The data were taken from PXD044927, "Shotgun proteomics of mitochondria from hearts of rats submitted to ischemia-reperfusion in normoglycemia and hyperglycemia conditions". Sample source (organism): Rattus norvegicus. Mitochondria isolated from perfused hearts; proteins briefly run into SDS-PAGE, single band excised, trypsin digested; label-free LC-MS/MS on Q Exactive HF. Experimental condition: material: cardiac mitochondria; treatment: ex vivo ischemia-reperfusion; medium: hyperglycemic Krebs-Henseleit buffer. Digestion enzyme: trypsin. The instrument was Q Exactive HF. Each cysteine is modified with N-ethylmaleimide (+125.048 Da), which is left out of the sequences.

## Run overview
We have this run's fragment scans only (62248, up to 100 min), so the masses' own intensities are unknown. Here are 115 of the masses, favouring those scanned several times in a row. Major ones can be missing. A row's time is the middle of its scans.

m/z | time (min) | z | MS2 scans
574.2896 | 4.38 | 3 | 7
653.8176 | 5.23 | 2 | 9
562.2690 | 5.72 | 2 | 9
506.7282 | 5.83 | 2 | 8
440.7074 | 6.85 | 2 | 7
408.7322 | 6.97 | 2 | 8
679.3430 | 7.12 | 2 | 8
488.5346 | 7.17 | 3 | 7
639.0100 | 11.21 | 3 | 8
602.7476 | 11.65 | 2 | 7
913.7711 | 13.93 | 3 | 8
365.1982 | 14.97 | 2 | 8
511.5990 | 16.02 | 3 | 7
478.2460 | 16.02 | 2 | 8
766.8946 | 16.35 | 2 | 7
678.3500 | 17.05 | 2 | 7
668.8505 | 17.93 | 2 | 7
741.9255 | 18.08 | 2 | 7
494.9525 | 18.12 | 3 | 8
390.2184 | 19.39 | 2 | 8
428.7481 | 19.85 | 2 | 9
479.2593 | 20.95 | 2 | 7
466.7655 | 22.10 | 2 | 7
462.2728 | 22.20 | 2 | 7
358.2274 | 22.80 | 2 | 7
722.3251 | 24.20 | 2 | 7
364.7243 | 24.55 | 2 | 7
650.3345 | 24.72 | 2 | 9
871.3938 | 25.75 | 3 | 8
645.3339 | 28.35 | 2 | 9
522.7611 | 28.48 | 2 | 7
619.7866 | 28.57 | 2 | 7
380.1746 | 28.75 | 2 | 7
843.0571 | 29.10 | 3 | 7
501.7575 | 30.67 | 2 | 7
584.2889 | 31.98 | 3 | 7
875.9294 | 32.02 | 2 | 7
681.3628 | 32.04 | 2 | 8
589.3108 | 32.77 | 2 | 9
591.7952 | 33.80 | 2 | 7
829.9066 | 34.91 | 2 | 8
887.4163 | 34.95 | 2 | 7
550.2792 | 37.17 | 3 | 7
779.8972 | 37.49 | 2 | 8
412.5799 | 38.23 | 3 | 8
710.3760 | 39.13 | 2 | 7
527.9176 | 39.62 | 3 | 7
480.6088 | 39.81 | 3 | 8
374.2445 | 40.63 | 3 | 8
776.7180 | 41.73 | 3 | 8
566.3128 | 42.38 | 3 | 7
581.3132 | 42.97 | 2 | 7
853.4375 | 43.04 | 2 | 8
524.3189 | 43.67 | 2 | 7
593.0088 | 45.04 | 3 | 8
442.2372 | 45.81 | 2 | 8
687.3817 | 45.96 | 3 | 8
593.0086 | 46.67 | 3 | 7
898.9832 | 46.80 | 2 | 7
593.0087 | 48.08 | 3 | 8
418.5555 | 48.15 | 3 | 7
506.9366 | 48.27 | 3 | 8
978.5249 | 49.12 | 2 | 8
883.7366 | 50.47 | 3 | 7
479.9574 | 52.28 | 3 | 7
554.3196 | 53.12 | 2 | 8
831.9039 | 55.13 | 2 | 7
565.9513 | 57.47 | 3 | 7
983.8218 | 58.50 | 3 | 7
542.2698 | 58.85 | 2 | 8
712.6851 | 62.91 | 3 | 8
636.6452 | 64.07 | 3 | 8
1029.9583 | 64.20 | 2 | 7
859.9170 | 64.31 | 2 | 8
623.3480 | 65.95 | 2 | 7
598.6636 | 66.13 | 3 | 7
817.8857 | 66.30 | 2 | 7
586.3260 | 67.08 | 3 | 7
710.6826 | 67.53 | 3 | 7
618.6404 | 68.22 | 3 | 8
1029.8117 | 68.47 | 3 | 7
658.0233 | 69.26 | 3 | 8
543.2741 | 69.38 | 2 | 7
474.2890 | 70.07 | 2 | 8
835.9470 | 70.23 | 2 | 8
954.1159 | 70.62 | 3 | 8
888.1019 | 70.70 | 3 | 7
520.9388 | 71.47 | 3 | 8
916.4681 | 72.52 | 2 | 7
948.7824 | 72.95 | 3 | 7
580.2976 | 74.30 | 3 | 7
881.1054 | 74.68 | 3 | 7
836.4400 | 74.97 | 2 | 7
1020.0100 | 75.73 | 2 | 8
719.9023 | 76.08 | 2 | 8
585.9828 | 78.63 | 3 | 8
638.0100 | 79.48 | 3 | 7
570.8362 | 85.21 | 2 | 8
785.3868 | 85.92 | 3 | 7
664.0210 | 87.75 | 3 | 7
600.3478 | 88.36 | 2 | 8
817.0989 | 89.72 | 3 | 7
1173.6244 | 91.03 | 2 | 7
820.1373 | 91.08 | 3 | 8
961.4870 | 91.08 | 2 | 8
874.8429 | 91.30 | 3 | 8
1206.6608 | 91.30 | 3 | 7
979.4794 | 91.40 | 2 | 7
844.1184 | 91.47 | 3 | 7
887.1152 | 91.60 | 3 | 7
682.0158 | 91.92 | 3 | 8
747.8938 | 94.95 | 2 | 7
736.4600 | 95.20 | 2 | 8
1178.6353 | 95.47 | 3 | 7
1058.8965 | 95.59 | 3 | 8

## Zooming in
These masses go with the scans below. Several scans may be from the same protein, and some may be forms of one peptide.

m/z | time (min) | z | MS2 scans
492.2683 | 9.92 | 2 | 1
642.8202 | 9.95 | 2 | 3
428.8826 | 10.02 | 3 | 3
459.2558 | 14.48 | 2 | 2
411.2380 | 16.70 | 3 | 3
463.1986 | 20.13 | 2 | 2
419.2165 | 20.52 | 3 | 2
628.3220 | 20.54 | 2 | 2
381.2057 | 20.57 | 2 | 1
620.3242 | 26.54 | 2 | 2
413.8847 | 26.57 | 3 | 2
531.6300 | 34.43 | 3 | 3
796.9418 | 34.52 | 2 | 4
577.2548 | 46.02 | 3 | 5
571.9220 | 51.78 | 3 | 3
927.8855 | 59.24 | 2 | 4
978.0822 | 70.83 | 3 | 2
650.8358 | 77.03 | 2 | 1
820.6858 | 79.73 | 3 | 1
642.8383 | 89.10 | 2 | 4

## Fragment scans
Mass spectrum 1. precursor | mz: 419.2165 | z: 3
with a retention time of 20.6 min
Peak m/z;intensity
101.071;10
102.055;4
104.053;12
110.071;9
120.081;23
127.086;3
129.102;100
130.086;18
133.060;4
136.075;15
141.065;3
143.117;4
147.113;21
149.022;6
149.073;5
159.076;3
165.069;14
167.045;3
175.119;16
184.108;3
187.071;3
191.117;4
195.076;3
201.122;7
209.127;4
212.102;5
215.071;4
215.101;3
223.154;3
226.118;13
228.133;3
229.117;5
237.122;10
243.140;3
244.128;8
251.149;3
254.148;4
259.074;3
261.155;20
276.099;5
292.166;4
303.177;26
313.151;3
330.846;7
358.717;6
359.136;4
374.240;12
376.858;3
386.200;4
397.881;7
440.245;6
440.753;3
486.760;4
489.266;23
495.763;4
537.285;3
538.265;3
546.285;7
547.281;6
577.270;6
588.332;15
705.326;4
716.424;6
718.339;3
Leading candidate: M(ox)QTYKVDLNK, almost certain
Source protein: Succinate dehydrogenase [ubiquinone] iron-sulfur subunit, mitochondrial (Sdhb, P21913)
Peak labels: Q immonium = 101.071, M immonium = 104.053, y1-18 = 129.102, y1-17 = 130.086, Y immonium = 136.075, y1 = 147.113, b2-64 = 212.102, y2-17 = 244.128, b2-17 = 259.074, y2 = 261.155, b2 = 276.099, b3-64 = 313.151, y6^2 = 358.717, b3-18 = 359.136, y3 = 374.240, precursor-64^3 = 397.881, y7^2 = 440.245, y4 = 489.266, y9-17^2 = 546.285, y5 = 588.332, y6 = 716.424

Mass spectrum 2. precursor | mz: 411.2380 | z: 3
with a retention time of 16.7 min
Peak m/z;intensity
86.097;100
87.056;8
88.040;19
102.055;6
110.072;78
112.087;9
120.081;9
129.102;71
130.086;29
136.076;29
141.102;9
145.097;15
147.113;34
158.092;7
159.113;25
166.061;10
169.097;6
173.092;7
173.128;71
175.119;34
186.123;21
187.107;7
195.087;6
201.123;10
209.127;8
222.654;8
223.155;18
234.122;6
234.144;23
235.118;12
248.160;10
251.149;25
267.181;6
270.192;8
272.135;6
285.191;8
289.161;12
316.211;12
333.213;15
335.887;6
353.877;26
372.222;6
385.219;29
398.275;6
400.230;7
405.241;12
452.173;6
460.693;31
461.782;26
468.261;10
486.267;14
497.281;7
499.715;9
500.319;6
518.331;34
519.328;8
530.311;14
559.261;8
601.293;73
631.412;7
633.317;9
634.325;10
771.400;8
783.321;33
Leading candidate: RIDTDLGKVSK, almost certain
Source protein: Succinate dehydrogenase [ubiquinone] iron-sulfur subunit, mitochondrial (Sdhb, P21913)
Peak labels: L/I immonium = 86.097, D immonium = 88.040, R-17 immonium = 112.087, y1-18 = 129.102, y1-17 = 130.086, y1 = 147.113, y2 = 234.144, b2 = 270.192, internal-GKV = 285.191, y6^2 = 316.211, y3 = 333.213, internal-GKVS = 372.222, b3 = 385.219, internal-LGKV = 398.275, b4-18 = 468.261, b4 = 486.267, y5-18 = 500.319, y5 = 518.331, b5 = 601.293, y6 = 631.412, b7 = 771.400

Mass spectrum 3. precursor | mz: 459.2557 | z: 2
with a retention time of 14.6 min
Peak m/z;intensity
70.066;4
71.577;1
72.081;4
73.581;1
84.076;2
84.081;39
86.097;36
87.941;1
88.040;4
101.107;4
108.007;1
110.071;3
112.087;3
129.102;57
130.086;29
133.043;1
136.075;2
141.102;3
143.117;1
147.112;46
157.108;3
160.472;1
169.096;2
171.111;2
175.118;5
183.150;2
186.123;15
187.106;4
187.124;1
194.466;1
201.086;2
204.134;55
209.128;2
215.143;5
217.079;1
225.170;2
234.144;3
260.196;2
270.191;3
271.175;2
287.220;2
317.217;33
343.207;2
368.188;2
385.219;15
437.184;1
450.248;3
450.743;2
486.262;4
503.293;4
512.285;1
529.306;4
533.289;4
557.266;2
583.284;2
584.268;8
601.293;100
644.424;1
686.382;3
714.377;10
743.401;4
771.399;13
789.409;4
Compared with scan 2, this peptide measures about 314.20 Da lighter. Recurring here: scan 2's b2, b3, b4, b5, b7 and y1. Shifted by that mass: that scan's y5 to 204.134 (y2 here), y6 to 317.217 (y3 here).
Leading candidate: RIDTDLGK, almost certain
Source protein: Succinate dehydrogenase [ubiquinone] iron-sulfur subunit, mitochondrial (Sdhb, P21913)
Peak labels: K-17 immonium = 84.081, L/I immonium = 86.097, D immonium = 88.040, K immonium = 101.107, R-17 immonium = 112.087, y1-18 = 129.102, y1-17 = 130.086, internal-LG-28 = 143.117, y1 = 147.112, internal-LG = 171.111, y2-18 = 186.123, y2-17 = 187.106, y2 = 204.134, internal-DT = 217.079, b2 = 270.191, y3 = 317.217, b3-17 = 368.188, b3 = 385.219, precursor-18^2 = 450.248, precursor-17^2 = 450.743, b4 = 486.262, y5 = 533.289, b5-18 = 583.284, b5-17 = 584.268, b5 = 601.293, a6 = 686.382, b6 = 714.377, a7 = 743.401, b7 = 771.399

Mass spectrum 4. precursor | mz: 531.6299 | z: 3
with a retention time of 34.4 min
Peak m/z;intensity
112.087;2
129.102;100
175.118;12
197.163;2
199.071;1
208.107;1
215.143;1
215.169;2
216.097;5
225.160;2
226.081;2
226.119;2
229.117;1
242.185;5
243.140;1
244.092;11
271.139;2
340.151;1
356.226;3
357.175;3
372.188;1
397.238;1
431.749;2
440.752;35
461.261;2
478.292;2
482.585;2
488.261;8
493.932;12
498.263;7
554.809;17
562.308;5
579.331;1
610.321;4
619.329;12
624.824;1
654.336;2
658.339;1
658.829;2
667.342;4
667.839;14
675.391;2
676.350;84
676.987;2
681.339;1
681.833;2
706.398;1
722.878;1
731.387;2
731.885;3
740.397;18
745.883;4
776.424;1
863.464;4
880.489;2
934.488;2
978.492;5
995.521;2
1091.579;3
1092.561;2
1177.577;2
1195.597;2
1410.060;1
Leading candidate: IKNEIDSTLTFRR, almost certain
Source protein: Succinate dehydrogenase [ubiquinone] iron-sulfur subunit, mitochondrial (Sdhb, P21913)
Peak labels: R-17 immonium = 112.087, y1 = 175.118, internal-NE-28 = 216.097, b2-17 = 225.160, internal-NE-18 = 226.081, internal-ID = 229.117, b2 = 242.185, b4^2 = 243.140, internal-NE = 244.092, b3 = 356.226, internal-NEI = 357.175, internal-KNE = 372.188, y6^2 = 397.238, y7-18^2 = 431.749, y7^2 = 440.752, y3-17 = 461.261, y3 = 478.292, y12^3 = 493.932, y8^2 = 498.263, y9^2 = 554.809, y4-17 = 562.308, y4 = 579.331, y10-18^2 = 610.321, y10^2 = 619.329, y11-18^2 = 667.342, y11-17^2 = 667.839, y5-17 = 675.391, y11^2 = 676.350, y12-18^2 = 731.387, y12-17^2 = 731.885, y12^2 = 740.397, y7-17 = 863.464, y7 = 880.489, y8-17 = 978.492, y8 = 995.521, y9-17 = 1091.579

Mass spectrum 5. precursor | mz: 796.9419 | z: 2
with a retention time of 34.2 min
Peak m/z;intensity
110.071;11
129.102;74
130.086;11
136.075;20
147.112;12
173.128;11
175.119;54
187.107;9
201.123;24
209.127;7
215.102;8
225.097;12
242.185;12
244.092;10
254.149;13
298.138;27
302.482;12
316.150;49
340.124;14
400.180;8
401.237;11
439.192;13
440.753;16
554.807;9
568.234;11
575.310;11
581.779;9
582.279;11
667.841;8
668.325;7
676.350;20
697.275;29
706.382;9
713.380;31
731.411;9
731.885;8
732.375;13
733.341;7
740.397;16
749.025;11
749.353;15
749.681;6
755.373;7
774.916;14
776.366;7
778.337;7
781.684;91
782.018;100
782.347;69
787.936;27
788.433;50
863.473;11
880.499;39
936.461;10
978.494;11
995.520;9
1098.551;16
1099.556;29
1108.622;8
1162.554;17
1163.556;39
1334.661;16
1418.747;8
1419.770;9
The same neutral mass as scan 4, in a different charge state and at about the same time. Shared peaks include scan 4's b2, y1, y7, y7^2, y8, y9^2, y11^2 and y12^2.
Leading candidate: IKNEIDSTLTFRR, almost certain
Source protein: Succinate dehydrogenase [ubiquinone] iron-sulfur subunit, mitochondrial (Sdhb, P21913)
Peak labels: y1 = 175.119, b2 = 242.185, internal-IDS-18 = 298.138, internal-IDS = 316.150, y7^2 = 440.753, y9^2 = 554.807, y11-17^2 = 667.841, y11^2 = 676.350, b6 = 713.380, y12-17^2 = 731.885, y12^2 = 740.397, precursor-18^2 = 787.936, precursor-17^2 = 788.433, y7-17 = 863.473, y7 = 880.499, y8-17 = 978.494, y8 = 995.520, y11-17 = 1334.661, b12 = 1418.747

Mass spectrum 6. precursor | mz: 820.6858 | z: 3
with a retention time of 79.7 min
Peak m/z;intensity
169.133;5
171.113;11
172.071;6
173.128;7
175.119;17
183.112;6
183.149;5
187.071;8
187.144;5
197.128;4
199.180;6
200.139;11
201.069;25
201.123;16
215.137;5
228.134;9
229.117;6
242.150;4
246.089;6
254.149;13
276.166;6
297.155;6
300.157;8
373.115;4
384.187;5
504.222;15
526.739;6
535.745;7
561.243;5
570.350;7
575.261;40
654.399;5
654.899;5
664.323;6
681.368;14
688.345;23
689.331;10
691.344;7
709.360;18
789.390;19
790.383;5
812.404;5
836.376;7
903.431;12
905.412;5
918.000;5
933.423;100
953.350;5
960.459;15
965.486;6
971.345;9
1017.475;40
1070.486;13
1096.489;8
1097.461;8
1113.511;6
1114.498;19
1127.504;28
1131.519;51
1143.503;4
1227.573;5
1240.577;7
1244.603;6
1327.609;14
Leading candidate: EGICGSCAMNINGGNTLACTR, almost certain
Source protein: Succinate dehydrogenase [ubiquinone] iron-sulfur subunit, mitochondrial (Sdhb, P21913)
Peak labels: y1 = 175.119, b2 = 187.071, y2 = 276.166, b3 = 300.157, internal-CGS = 373.115, y3 = 504.222, y4 = 575.261, y5 = 688.345, y6 = 789.390, y7 = 903.431, b8-18 = 953.350, y8 = 960.459, y9 = 1017.475, y10-18 = 1113.511, y10-17 = 1114.498, y10 = 1131.519, y11-17 = 1227.573, y11 = 1244.603

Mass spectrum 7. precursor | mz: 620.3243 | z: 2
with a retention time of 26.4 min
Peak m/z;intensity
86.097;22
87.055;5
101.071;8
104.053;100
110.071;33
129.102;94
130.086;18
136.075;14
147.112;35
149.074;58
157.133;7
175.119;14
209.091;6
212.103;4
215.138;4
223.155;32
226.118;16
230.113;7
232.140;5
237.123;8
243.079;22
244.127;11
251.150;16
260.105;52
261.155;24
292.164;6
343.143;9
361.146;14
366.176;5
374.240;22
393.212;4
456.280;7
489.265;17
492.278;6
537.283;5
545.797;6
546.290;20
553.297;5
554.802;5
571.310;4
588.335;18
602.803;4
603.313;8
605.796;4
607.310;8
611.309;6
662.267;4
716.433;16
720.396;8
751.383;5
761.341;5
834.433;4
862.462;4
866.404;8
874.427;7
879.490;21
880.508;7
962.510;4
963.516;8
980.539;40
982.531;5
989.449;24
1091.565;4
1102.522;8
Against scan 1, the neutral mass is about 15.99 Da lighter. Shared peaks include scan 1's y1, y2, y3, y4, y5 and y6. Moved by the same mass: that scan's b2 to 260.105.
Leading candidate: MQTYKVDLNK, almost certain
Source protein: Succinate dehydrogenase [ubiquinone] iron-sulfur subunit, mitochondrial (Sdhb, P21913)
Peak labels: L/I immonium = 86.097, N immonium = 87.055, Q immonium = 101.071, M immonium = 104.053, y1-18 = 129.102, y1-17 = 130.086, Y immonium = 136.075, y1 = 147.112, internal-QT-18 = 212.103, internal-QT = 230.113, b2-17 = 243.079, y2-17 = 244.127, b2 = 260.105, y2 = 261.155, internal-YK = 292.164, b3-18 = 343.143, y3 = 374.240, internal-TYK = 393.212, internal-KVDL = 456.280, y4 = 489.265, internal-TYKV = 492.278, y9-18^2 = 545.797, y9-17^2 = 546.290, y9^2 = 554.802, y5-17 = 571.310, y5 = 588.335, y6 = 716.433, b6 = 751.383, y7-17 = 862.462, b7 = 866.404, y7 = 879.490, y8-17 = 963.516, y8 = 980.539, y9-17 = 1091.565
Probable second peptide in the scan: HIDLVEGDEGR, 2+, precursor 620.30. Ions: y1 = 175.119, y2 = 232.140, b2 = 251.150, b3 = 366.176, y7 = 761.341, y8 = 874.427, y9 = 989.449

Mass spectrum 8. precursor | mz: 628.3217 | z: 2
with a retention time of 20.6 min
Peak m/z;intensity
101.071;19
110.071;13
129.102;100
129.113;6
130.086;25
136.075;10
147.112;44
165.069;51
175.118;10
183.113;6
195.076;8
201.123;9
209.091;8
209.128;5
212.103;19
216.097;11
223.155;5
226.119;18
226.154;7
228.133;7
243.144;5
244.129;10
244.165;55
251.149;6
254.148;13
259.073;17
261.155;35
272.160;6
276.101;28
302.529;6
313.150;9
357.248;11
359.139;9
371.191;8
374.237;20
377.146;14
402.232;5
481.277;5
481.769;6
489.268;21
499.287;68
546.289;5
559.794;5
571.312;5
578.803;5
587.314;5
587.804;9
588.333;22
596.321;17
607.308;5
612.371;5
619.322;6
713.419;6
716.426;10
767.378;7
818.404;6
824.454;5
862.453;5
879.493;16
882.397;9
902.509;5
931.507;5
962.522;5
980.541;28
Same neutral mass as scan 1, in a different charge state and at about the same time. Recurring here: scan 1's b2, y1, y2, y3, y4, y5 and y6.
Leading candidate: M(ox)QTYKVDLNK, almost certain
Source protein: Succinate dehydrogenase [ubiquinone] iron-sulfur subunit, mitochondrial (Sdhb, P21913)
Peak labels: Q immonium = 101.071, y1-18 = 129.102, y1-17 = 130.086, Y immonium = 136.075, y1 = 147.112, b2-64 = 212.103, y2-18 = 243.144, y2-17 = 244.129, b2-17 = 259.073, y2 = 261.155, b2 = 276.101, b3-64 = 313.150, b3-18 = 359.139, y3 = 374.237, b3 = 377.146, y8-18^2 = 481.769, y4 = 489.268, y9-17^2 = 546.289, y5-17 = 571.312, y5 = 588.333, precursor-64^2 = 596.321, precursor-18^2 = 619.322, y6 = 716.426, b6 = 767.378, b7-64 = 818.404, y7-17 = 862.453, y7 = 879.493, b7 = 882.397, y8-18 = 962.522, y8 = 980.541

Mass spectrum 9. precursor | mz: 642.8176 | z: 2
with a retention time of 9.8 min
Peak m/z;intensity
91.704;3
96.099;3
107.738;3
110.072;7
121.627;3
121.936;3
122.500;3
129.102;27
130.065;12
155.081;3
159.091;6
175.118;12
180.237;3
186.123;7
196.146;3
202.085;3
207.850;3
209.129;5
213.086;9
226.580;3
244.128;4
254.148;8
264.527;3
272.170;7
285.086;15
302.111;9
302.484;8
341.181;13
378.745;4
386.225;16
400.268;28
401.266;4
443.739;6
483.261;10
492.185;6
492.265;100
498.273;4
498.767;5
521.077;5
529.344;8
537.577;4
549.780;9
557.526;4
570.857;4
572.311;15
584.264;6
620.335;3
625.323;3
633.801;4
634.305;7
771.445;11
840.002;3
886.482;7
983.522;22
Leading candidate: WDPDKAGDKPR, almost certain
Source protein: Succinate dehydrogenase [ubiquinone] iron-sulfur subunit, mitochondrial (Sdhb, P21913)
Peak labels: W immonium = 159.091, y1 = 175.118, internal-DP = 213.086, internal-DK = 244.128, y2 = 272.170, b2 = 302.111, internal-PDK = 341.181, y7^2 = 386.225, y3 = 400.268, y8^2 = 443.739, y9-18^2 = 483.261, y9^2 = 492.265, y10^2 = 549.780, y5 = 572.311, internal-PDKAGD = 584.264, precursor-17^2 = 634.305, y7 = 771.445, y9 = 983.522

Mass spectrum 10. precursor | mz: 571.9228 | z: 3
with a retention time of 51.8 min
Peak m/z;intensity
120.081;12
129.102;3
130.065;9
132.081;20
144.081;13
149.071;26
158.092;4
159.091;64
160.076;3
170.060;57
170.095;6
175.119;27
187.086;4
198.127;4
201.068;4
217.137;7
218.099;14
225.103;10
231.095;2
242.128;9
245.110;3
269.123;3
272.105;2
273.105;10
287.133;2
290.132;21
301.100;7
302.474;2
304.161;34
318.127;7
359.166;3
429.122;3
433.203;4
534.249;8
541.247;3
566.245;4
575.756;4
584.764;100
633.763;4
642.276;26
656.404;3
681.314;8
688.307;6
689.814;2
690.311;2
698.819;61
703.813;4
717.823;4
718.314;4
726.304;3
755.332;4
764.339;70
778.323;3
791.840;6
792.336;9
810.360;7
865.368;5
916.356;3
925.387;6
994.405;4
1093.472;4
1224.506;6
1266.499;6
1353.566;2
Leading candidate: WMIDSRDEFTEER, almost certain
Source protein: Succinate dehydrogenase [ubiquinone] iron-sulfur subunit, mitochondrial (Sdhb, P21913)
Peak labels: F immonium = 120.081, y1-17 = 158.092, W immonium = 159.091, y1 = 175.119, internal-TE = 231.095, y2-17 = 287.133, a2 = 290.132, y2 = 304.161, b2 = 318.127, internal-DSR = 359.166, y3 = 433.203, y4 = 534.249, y8^2 = 541.247, precursor-17^3 = 566.245, y9-18^2 = 575.756, y9^2 = 584.764, y10-17^2 = 633.763, y10^2 = 642.276, y5 = 681.314, y11-18^2 = 689.814, y11-17^2 = 690.311, y11^2 = 698.819, y12-18^2 = 755.332, y12^2 = 764.339, y6 = 810.360, y7 = 925.387

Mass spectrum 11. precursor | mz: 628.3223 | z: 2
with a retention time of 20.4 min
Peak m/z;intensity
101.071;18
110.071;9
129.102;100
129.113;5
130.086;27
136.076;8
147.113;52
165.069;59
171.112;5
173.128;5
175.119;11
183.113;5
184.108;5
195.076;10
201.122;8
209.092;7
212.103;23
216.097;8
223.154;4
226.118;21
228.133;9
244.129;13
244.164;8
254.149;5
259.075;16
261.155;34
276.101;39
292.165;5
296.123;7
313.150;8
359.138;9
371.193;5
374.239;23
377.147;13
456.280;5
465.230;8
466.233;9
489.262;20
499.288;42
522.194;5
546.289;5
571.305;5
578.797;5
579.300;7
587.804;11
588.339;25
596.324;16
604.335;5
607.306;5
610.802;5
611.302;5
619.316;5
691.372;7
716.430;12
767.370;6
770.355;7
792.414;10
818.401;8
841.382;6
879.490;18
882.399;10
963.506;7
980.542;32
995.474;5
Same precursor as scan 8 and at about the same time. Shared peaks include that scan's y1, y2, y3, y4, y5, y6, y7 and y8.
Leading candidate: M(ox)QTYKVDLNK, almost certain
Source protein: Succinate dehydrogenase [ubiquinone] iron-sulfur subunit, mitochondrial (Sdhb, P21913)
Peak labels: Q immonium = 101.071, y1-18 = 129.102, y1-17 = 130.086, Y immonium = 136.076, y1 = 147.113, b2-64 = 212.103, internal-LN = 228.133, y2-17 = 244.129, b2-17 = 259.075, y2 = 261.155, b2 = 276.101, internal-YK = 292.165, b3-64 = 313.150, b3-18 = 359.138, y3 = 374.239, b3 = 377.147, internal-KVDL = 456.280, y4 = 489.262, b4-18 = 522.194, y9-17^2 = 546.289, y5-17 = 571.305, y5 = 588.339, precursor-64^2 = 596.324, precursor-18^2 = 619.316, y6 = 716.430, b6 = 767.370, b7-64 = 818.401, y7 = 879.490, b7 = 882.399, y8-17 = 963.506, y8 = 980.542, b8 = 995.474

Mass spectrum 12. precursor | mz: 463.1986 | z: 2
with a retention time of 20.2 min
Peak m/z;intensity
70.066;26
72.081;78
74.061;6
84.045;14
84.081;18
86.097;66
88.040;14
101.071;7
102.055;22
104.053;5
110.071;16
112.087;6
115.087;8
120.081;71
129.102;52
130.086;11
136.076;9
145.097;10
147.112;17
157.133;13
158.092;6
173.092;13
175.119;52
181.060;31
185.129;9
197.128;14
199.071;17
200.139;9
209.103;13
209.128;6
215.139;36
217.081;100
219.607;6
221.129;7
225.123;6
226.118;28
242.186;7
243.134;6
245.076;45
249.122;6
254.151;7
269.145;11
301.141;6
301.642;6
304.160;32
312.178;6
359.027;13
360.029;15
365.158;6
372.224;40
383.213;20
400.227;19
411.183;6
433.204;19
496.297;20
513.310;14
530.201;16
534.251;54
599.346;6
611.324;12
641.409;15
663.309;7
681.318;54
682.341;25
Against scan 10, this peptide measures about 788.36 Da lighter. Shared peaks include scan 10's y1, y2, y3, y4 and y5.
Leading candidate: DEFTEER, almost certain
Source protein: Succinate dehydrogenase [ubiquinone] iron-sulfur subunit, mitochondrial (Sdhb, P21913)
Peak labels: T immonium = 74.061, E-18 immonium = 84.045, a1 = 88.040, E immonium = 102.055, R-17 immonium = 112.087, F immonium = 120.081, y1-17 = 158.092, y1 = 175.119, a2 = 217.081, b2 = 245.076, y2 = 304.160, y3 = 433.204, y4 = 534.251, y5-18 = 663.309, y5 = 681.318

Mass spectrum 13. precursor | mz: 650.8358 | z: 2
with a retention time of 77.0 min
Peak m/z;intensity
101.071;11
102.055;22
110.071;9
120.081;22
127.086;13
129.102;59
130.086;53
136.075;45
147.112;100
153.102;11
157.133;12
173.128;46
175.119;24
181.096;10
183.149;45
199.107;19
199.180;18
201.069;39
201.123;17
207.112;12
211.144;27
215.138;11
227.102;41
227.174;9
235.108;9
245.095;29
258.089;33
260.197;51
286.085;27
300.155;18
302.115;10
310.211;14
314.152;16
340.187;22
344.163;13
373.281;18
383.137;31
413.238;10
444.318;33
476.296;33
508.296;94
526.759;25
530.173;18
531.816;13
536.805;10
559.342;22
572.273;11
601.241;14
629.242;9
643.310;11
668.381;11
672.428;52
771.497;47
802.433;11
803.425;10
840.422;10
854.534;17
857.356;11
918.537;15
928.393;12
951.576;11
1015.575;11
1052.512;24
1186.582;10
Leading candidate: CGPM(ox)VLDALIK, almost certain
Source protein: Succinate dehydrogenase [ubiquinone] iron-sulfur subunit, mitochondrial (Sdhb, P21913)
Peak labels: y1-18 = 129.102, y1-17 = 130.086, y1 = 147.112, internal-LI-28 = 199.180, a1 = 201.069, internal-LI = 227.174, internal-PM(ox) = 245.095, a2 = 258.089, y2 = 260.197, b2 = 286.085, internal-LDA = 300.155, internal-GPM(ox) = 302.115, internal-PM(ox)V = 344.163, y3 = 373.281, b3 = 383.137, internal-LDAL = 413.238, y4 = 444.318, y9-64^2 = 476.296, y9^2 = 508.296, b4 = 530.173, y10^2 = 536.805, y5 = 559.342, internal-PM(ox)VLD = 572.273, b5 = 629.242, internal-PM(ox)VLDA = 643.310, y6 = 672.428, y7 = 771.497, y8-64 = 854.534, b7 = 857.356, y8 = 918.537, b8 = 928.393, y9 = 1015.575

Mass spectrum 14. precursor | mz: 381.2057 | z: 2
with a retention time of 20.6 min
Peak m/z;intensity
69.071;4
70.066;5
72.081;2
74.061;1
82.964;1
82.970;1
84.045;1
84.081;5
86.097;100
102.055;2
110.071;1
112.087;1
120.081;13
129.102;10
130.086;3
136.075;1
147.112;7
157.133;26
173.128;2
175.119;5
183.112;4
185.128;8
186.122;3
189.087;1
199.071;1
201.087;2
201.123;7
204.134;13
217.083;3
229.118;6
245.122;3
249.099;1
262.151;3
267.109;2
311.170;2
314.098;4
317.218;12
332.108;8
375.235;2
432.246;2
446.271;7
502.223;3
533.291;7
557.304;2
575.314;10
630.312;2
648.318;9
Against scan 3, the neutral mass is about 156.10 Da lighter. Recurring here: that scan's y1, y2, y3 and y5. Shifted by that mass: that scan's b3 to 229.118 (b2 here).
Leading candidate: IDTDLGK, almost certain
Source protein: Succinate dehydrogenase [ubiquinone] iron-sulfur subunit, mitochondrial (Sdhb, P21913)
Peak labels: T immonium = 74.061, K-17 immonium = 84.081, L/I immonium = 86.097, y1-18 = 129.102, y1-17 = 130.086, y1 = 147.112, y2-18 = 186.122, internal-DT-28 = 189.087, internal-DT-18 = 199.071, a2 = 201.123, y2 = 204.134, internal-DT = 217.083, b2 = 229.118, internal-DTD-18 = 314.098, y3 = 317.218, internal-DTD = 332.108, y4 = 432.246, y5 = 533.291, y6-18 = 630.312, y6 = 648.318

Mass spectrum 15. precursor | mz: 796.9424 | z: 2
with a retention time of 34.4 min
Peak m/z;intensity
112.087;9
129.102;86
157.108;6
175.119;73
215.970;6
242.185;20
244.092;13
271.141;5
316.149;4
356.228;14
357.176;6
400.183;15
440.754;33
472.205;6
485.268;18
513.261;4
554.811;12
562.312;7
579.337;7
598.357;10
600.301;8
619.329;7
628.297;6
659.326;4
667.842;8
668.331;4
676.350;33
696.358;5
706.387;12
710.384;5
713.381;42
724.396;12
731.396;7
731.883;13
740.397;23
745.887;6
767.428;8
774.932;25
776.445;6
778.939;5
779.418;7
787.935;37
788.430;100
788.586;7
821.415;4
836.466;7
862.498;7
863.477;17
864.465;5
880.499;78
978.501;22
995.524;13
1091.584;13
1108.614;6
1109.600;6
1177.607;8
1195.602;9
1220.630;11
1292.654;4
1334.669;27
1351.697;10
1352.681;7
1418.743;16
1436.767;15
Same precursor as scan 5 and at about the same time. Shared peaks include that scan's b12, y1, y7, y7^2, y8, y9^2, y11^2 and y12^2.
Leading candidate: IKNEIDSTLTFRR, almost certain
Source protein: Succinate dehydrogenase [ubiquinone] iron-sulfur subunit, mitochondrial (Sdhb, P21913)
Peak labels: R-17 immonium = 112.087, y1-18 = 157.108, y1 = 175.119, b2 = 242.185, internal-NE = 244.092, internal-IDS = 316.149, b3 = 356.228, internal-NEI = 357.176, y7^2 = 440.754, internal-NEID = 472.205, b4 = 485.268, y9^2 = 554.811, y4-17 = 562.312, y4 = 579.337, b5 = 598.357, y10^2 = 619.329, y11-17^2 = 667.842, y11^2 = 676.350, b6-17 = 696.358, b6 = 713.381, y12-18^2 = 731.396, y12-17^2 = 731.883, y12^2 = 740.397, y6-17 = 776.445, precursor-18^2 = 787.935, precursor-17^2 = 788.430, y7-18 = 862.498, y7-17 = 863.477, y7 = 880.499, y8-17 = 978.501, y8 = 995.524, y9-17 = 1091.584, y9 = 1108.614, y10-17 = 1220.630, y11-17 = 1334.669, y11 = 1351.697, b12 = 1418.743

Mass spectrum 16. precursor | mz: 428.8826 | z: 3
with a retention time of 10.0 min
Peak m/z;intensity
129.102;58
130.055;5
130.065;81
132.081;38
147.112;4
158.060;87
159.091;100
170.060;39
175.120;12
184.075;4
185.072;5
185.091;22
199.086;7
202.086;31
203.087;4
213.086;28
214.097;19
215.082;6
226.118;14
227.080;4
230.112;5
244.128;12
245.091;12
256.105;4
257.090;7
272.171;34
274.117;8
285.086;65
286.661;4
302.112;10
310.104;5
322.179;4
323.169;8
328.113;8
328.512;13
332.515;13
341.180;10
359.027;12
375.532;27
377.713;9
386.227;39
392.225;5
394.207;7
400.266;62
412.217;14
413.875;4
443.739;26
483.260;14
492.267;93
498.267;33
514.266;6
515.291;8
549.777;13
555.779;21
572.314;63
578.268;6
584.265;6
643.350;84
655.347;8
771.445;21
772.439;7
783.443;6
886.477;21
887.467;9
The same neutral mass as scan 9, at another charge and at about the same time. The peaks in common include scan 9's y2, y3, y5, y7, y7^2, y8^2, y9^2 and y10^2.
Leading candidate: WDPDKAGDKPR, almost certain
Source protein: Succinate dehydrogenase [ubiquinone] iron-sulfur subunit, mitochondrial (Sdhb, P21913)
Peak labels: W immonium = 159.091, y1 = 175.120, internal-DP-28 = 185.091, internal-DP = 213.086, internal-DK = 244.128, y2 = 272.171, a2 = 274.117, y5^2 = 286.661, b2 = 302.112, y6^2 = 322.179, internal-DPD = 328.113, y9^3 = 328.512, internal-PDK = 341.180, y7-17^2 = 377.713, y7^2 = 386.227, y3 = 400.266, internal-PDKA = 412.217, y8^2 = 443.739, y9-18^2 = 483.260, y9^2 = 492.267, y4-17 = 498.267, y4 = 515.291, y10^2 = 549.777, y5 = 572.314, internal-PDKAGD = 584.265, y6 = 643.350, y7 = 771.445, y8 = 886.477

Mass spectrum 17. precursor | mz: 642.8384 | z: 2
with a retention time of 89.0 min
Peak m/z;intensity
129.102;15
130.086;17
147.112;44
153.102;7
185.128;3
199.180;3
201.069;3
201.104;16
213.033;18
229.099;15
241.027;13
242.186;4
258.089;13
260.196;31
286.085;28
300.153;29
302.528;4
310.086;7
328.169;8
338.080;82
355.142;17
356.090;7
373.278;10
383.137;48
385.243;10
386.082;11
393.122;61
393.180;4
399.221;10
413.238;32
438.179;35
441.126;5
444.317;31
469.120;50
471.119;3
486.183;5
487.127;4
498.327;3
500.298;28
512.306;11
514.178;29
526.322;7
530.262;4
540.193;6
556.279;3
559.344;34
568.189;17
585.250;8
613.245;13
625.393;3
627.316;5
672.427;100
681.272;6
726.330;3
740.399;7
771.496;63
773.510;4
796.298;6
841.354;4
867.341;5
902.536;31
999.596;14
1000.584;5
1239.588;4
Compared with scan 13, this peptide measures about 15.99 Da lighter. The peaks in common include scan 13's b3, y1, y2, y3, y4, y5, y6 and y7. Shifted by that mass: that scan's b4 to 514.178, b5 to 613.245, b7 to 841.354, y8 to 902.536, y9 to 999.596.
Leading candidate: CGPMVLDALIK, almost certain
Source protein: Succinate dehydrogenase [ubiquinone] iron-sulfur subunit, mitochondrial (Sdhb, P21913)
Peak labels: y1-18 = 129.102, y1-17 = 130.086, y1 = 147.112, internal-AL = 185.128, a1 = 201.069, internal-PM-28 = 201.104, internal-PM = 229.099, y2-18 = 242.186, a2 = 258.089, y2 = 260.196, b2 = 286.085, internal-LDA = 300.153, internal-PMV = 328.169, a3 = 355.142, y3 = 373.278, b3 = 383.137, internal-VLDA = 399.221, internal-LDAL = 413.238, y4 = 444.317, a4 = 486.183, y9^2 = 500.298, b4 = 514.178, internal-PMVLD = 556.279, y5 = 559.344, a5 = 585.250, b5 = 613.245, internal-PMVLDA = 627.316, y6 = 672.427, b6 = 726.330, y7 = 771.496, b7 = 841.354, y8 = 902.536, y9 = 999.596

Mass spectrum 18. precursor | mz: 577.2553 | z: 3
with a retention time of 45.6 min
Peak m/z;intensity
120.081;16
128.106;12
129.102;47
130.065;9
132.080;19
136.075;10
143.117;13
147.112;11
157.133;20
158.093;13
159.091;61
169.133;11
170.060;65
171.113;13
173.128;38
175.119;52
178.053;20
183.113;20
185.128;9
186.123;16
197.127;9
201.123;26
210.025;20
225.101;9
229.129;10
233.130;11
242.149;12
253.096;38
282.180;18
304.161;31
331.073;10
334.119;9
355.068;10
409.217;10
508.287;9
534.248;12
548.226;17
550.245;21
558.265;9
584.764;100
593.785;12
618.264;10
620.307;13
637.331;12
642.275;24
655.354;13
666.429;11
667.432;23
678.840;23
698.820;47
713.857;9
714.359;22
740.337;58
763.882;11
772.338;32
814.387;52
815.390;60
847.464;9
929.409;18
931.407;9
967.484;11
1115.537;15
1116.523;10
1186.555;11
Relative to scan 10, the neutral mass is about 16.00 Da heavier. Recurring here: scan 10's y1, y2, y4, y9^2, y10^2 and y11^2. Moved by the same mass, divided by the ion's charge: scan 10's b2 to 334.119, y12^2 to 772.338.
Leading candidate: WM(ox)IDSRDEFTEER, almost certain
Source protein: Succinate dehydrogenase [ubiquinone] iron-sulfur subunit, mitochondrial (Sdhb, P21913)
Peak labels: F immonium = 120.081, y1-17 = 158.093, W immonium = 159.091, y1 = 175.119, y2 = 304.161, b2 = 334.119, y4 = 534.248, y9^2 = 584.764, y10^2 = 642.275, y11^2 = 698.820, y12-64^2 = 740.337, y12^2 = 772.338

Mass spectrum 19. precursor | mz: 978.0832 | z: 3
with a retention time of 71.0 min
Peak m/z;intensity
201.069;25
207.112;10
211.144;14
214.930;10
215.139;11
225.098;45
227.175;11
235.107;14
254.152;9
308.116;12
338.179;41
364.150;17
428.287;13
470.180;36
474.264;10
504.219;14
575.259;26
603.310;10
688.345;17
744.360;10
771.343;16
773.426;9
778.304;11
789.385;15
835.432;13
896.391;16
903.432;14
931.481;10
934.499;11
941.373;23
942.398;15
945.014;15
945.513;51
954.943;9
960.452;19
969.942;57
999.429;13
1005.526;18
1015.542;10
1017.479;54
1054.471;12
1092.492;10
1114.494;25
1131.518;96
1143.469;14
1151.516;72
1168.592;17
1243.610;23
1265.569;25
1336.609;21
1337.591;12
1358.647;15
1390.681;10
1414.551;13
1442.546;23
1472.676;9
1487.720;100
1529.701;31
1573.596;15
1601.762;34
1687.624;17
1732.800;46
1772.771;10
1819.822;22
Leading candidate: SCREGICGSCAMNINGGNTLACTR via the M+1 peak, almost certain
Source protein: Succinate dehydrogenase [ubiquinone] iron-sulfur subunit, mitochondrial (Sdhb, P21913)
Peak labels: y3 = 504.219, y4 = 575.259, y5 = 688.345, b6 = 771.343, y6 = 789.385, y7 = 903.432, y8 = 960.452, y9 = 1017.479, y10-17 = 1114.494, y10 = 1131.518, b9 = 1143.469, y12 = 1358.647, a11 = 1414.551, b11 = 1442.546, y13-17 = 1472.676, b12 = 1573.596, b13 = 1687.624

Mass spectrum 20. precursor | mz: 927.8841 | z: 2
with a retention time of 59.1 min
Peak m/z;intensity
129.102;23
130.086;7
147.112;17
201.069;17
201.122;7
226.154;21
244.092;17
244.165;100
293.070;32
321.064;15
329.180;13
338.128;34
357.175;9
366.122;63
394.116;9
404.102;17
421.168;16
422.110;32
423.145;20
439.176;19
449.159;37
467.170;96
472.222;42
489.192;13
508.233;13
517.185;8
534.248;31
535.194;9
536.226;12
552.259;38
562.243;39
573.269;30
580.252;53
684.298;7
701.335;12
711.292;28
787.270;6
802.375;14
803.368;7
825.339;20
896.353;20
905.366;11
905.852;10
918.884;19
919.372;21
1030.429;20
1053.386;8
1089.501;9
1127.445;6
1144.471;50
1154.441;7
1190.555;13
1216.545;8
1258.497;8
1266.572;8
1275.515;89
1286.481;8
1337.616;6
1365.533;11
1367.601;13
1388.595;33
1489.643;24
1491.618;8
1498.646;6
Leading candidate: CHTIMNCTQTCPK, almost certain
Source protein: Succinate dehydrogenase [ubiquinone] iron-sulfur subunit, mitochondrial (Sdhb, P21913)
Peak labels: y1-18 = 129.102, y1-17 = 130.086, y1 = 147.112, a1 = 201.069, y2-18 = 226.154, y2 = 244.165, a2 = 338.128, b2 = 366.122, a3 = 439.176, b3-18 = 449.159, b3 = 467.170, y3 = 472.222, a4 = 552.259, b4-18 = 562.243, y4 = 573.269, b4 = 580.252, y5-17 = 684.298, b5 = 711.292, y6 = 802.375, b6 = 825.339, precursor-18^2 = 918.884, precursor-17^2 = 919.372, y7 = 1030.429, b7 = 1053.386, y8-17 = 1127.445, y8 = 1144.471, b8 = 1154.441, y9-17 = 1258.497, y9 = 1275.515, b10-18 = 1365.533, y10 = 1388.595, y11 = 1489.643

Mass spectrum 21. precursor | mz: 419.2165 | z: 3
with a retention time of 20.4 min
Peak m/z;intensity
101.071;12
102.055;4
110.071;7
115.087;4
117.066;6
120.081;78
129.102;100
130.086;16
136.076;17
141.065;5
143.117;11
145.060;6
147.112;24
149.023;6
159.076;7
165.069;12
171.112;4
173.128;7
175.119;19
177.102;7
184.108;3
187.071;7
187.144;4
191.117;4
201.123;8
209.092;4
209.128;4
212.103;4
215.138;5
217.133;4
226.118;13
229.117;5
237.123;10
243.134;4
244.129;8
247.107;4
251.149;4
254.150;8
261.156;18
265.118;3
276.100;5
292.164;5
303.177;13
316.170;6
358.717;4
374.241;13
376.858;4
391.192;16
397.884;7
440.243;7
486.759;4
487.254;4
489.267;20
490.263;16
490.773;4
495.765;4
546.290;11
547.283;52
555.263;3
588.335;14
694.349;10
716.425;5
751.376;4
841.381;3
The same precursor as scan 1 and at about the same time. The peaks in common include scan 1's y1, y2, y3, y4, y5, y6, y6^2 and y7^2.
Leading candidate: M(ox)QTYKVDLNK, almost certain
Source protein: Succinate dehydrogenase [ubiquinone] iron-sulfur subunit, mitochondrial (Sdhb, P21913)
Peak labels: Q immonium = 101.071, y1-18 = 129.102, y1-17 = 130.086, Y immonium = 136.076, y1 = 147.112, b2-64 = 212.103, y2-17 = 244.129, y2 = 261.156, b2 = 276.100, y6^2 = 358.717, y3 = 374.241, precursor-64^3 = 397.884, y7^2 = 440.243, y4 = 489.267, y8^2 = 490.773, y9-17^2 = 546.290, b9^2 = 555.263, y5 = 588.335, y6 = 716.425

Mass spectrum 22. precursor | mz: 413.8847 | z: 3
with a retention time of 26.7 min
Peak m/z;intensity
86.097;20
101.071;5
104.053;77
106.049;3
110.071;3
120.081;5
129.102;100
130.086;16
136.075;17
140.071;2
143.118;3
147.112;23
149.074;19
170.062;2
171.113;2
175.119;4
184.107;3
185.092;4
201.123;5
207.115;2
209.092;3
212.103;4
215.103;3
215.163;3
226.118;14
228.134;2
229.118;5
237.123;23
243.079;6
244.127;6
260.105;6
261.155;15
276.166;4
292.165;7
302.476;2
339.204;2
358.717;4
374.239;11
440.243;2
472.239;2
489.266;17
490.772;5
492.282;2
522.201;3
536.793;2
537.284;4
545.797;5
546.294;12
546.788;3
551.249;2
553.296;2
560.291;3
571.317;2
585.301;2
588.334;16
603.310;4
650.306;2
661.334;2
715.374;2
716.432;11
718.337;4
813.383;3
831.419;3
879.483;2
The same neutral mass as scan 7, in a different charge state and at about the same time. Recurring here: scan 7's b2, y1, y2, y3, y4, y5, y6 and y7.
Leading candidate: MQTYKVDLNK, almost certain
Source protein: Succinate dehydrogenase [ubiquinone] iron-sulfur subunit, mitochondrial (Sdhb, P21913)
Peak labels: L/I immonium = 86.097, Q immonium = 101.071, M immonium = 104.053, y1-18 = 129.102, y1-17 = 130.086, Y immonium = 136.075, y1 = 147.112, internal-DL-28 = 201.123, internal-VD = 215.103, internal-LN = 228.134, internal-DL = 229.118, b2-17 = 243.079, y2-17 = 244.127, b2 = 260.105, y2 = 261.155, internal-YK = 292.165, y6^2 = 358.717, y3 = 374.239, y7^2 = 440.243, y4-17 = 472.239, y4 = 489.266, y8^2 = 490.772, internal-TYKV = 492.282, y9-18^2 = 545.797, y9-17^2 = 546.294, y5 = 588.334, y6 = 716.432, y7 = 879.483

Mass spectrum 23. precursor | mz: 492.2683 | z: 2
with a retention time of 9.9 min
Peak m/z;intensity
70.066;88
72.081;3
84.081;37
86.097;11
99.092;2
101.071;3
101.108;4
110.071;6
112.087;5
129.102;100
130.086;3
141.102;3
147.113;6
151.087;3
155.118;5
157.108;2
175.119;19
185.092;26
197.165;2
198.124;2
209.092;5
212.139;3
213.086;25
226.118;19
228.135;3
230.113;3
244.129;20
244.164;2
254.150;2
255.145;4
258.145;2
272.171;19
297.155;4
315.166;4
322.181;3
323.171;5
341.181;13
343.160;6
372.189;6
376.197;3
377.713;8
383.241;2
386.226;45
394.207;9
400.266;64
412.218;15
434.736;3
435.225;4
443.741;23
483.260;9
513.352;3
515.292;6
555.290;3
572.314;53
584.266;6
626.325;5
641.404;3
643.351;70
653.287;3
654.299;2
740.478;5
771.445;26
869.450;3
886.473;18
Compared with scan 9, the neutral mass is about 301.10 Da lighter. Shared peaks include that scan's y1, y2, y3, y5, y7, y7^2 and y8^2.
Leading candidate: PDKAGDKPR, almost certain
Source protein: Succinate dehydrogenase [ubiquinone] iron-sulfur subunit, mitochondrial (Sdhb, P21913)
Peak labels: P immonium = 70.066, K-17 immonium = 84.081, K immonium = 101.108, R-17 immonium = 112.087, y1-18 = 157.108, y1 = 175.119, a2 = 185.092, b2 = 213.086, b5-18^2 = 226.118, internal-DK = 244.129, y2-17 = 255.145, y2 = 272.171, internal-DKA = 315.166, y6^2 = 322.181, b3-18 = 323.171, b3 = 341.181, internal-DKAG = 372.189, y7-17^2 = 377.713, y3-17 = 383.241, y7^2 = 386.226, b4-18 = 394.207, y3 = 400.266, b4 = 412.218, y8-18^2 = 434.736, y8-17^2 = 435.225, y8^2 = 443.741, precursor-18^2 = 483.260, y4 = 515.292, y5-17 = 555.290, y5 = 572.314, b6 = 584.266, y6-17 = 626.325, y6 = 643.351, y7 = 771.445, y8-17 = 869.450, y8 = 886.473

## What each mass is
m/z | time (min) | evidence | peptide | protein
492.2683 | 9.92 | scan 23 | PDKAGDKPR | Sdhb
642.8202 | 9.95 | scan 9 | WDPDKAGDKPR | Sdhb
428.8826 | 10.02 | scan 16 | WDPDKAGDKPR | Sdhb
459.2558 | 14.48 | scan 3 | RIDTDLGK | Sdhb
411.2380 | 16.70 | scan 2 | RIDTDLGKVSK | Sdhb
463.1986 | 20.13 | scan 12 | DEFTEER | Sdhb
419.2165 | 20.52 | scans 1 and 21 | M(ox)QTYKVDLNK | Sdhb
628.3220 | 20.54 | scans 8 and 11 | M(ox)QTYKVDLNK | Sdhb
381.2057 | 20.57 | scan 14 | IDTDLGK | Sdhb
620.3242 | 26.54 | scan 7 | MQTYKVDLNK | Sdhb
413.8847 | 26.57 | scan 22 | MQTYKVDLNK | Sdhb
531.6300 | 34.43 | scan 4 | IKNEIDSTLTFRR | Sdhb
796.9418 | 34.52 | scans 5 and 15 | IKNEIDSTLTFRR | Sdhb
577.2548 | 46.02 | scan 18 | WM(ox)IDSRDEFTEER | Sdhb
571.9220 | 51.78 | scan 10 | WMIDSRDEFTEER | Sdhb
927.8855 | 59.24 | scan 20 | CHTIMNCTQTCPK | Sdhb
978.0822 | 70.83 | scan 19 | SCREGICGSCAMNINGGNTLACTR via the M+1 peak | Sdhb
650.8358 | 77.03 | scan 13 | CGPM(ox)VLDALIK | Sdhb
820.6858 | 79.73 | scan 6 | EGICGSCAMNINGGNTLACTR | Sdhb
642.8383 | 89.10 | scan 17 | CGPMVLDALIK | Sdhb

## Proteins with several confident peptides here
- Scans 1, 2, 3, 4, 5, 6, 7, 8, 9, 10, 11, 12, 13, 14, 15, 16, 17, 18, 19, 20, 21, 22 and 23: 13 peptides of Succinate dehydrogenase [ubiquinone] iron-sulfur subunit, mitochondrial (Sdhb, P21913). These scans cover residues 49-128, 220-232 and 245-257 of its 282 residues.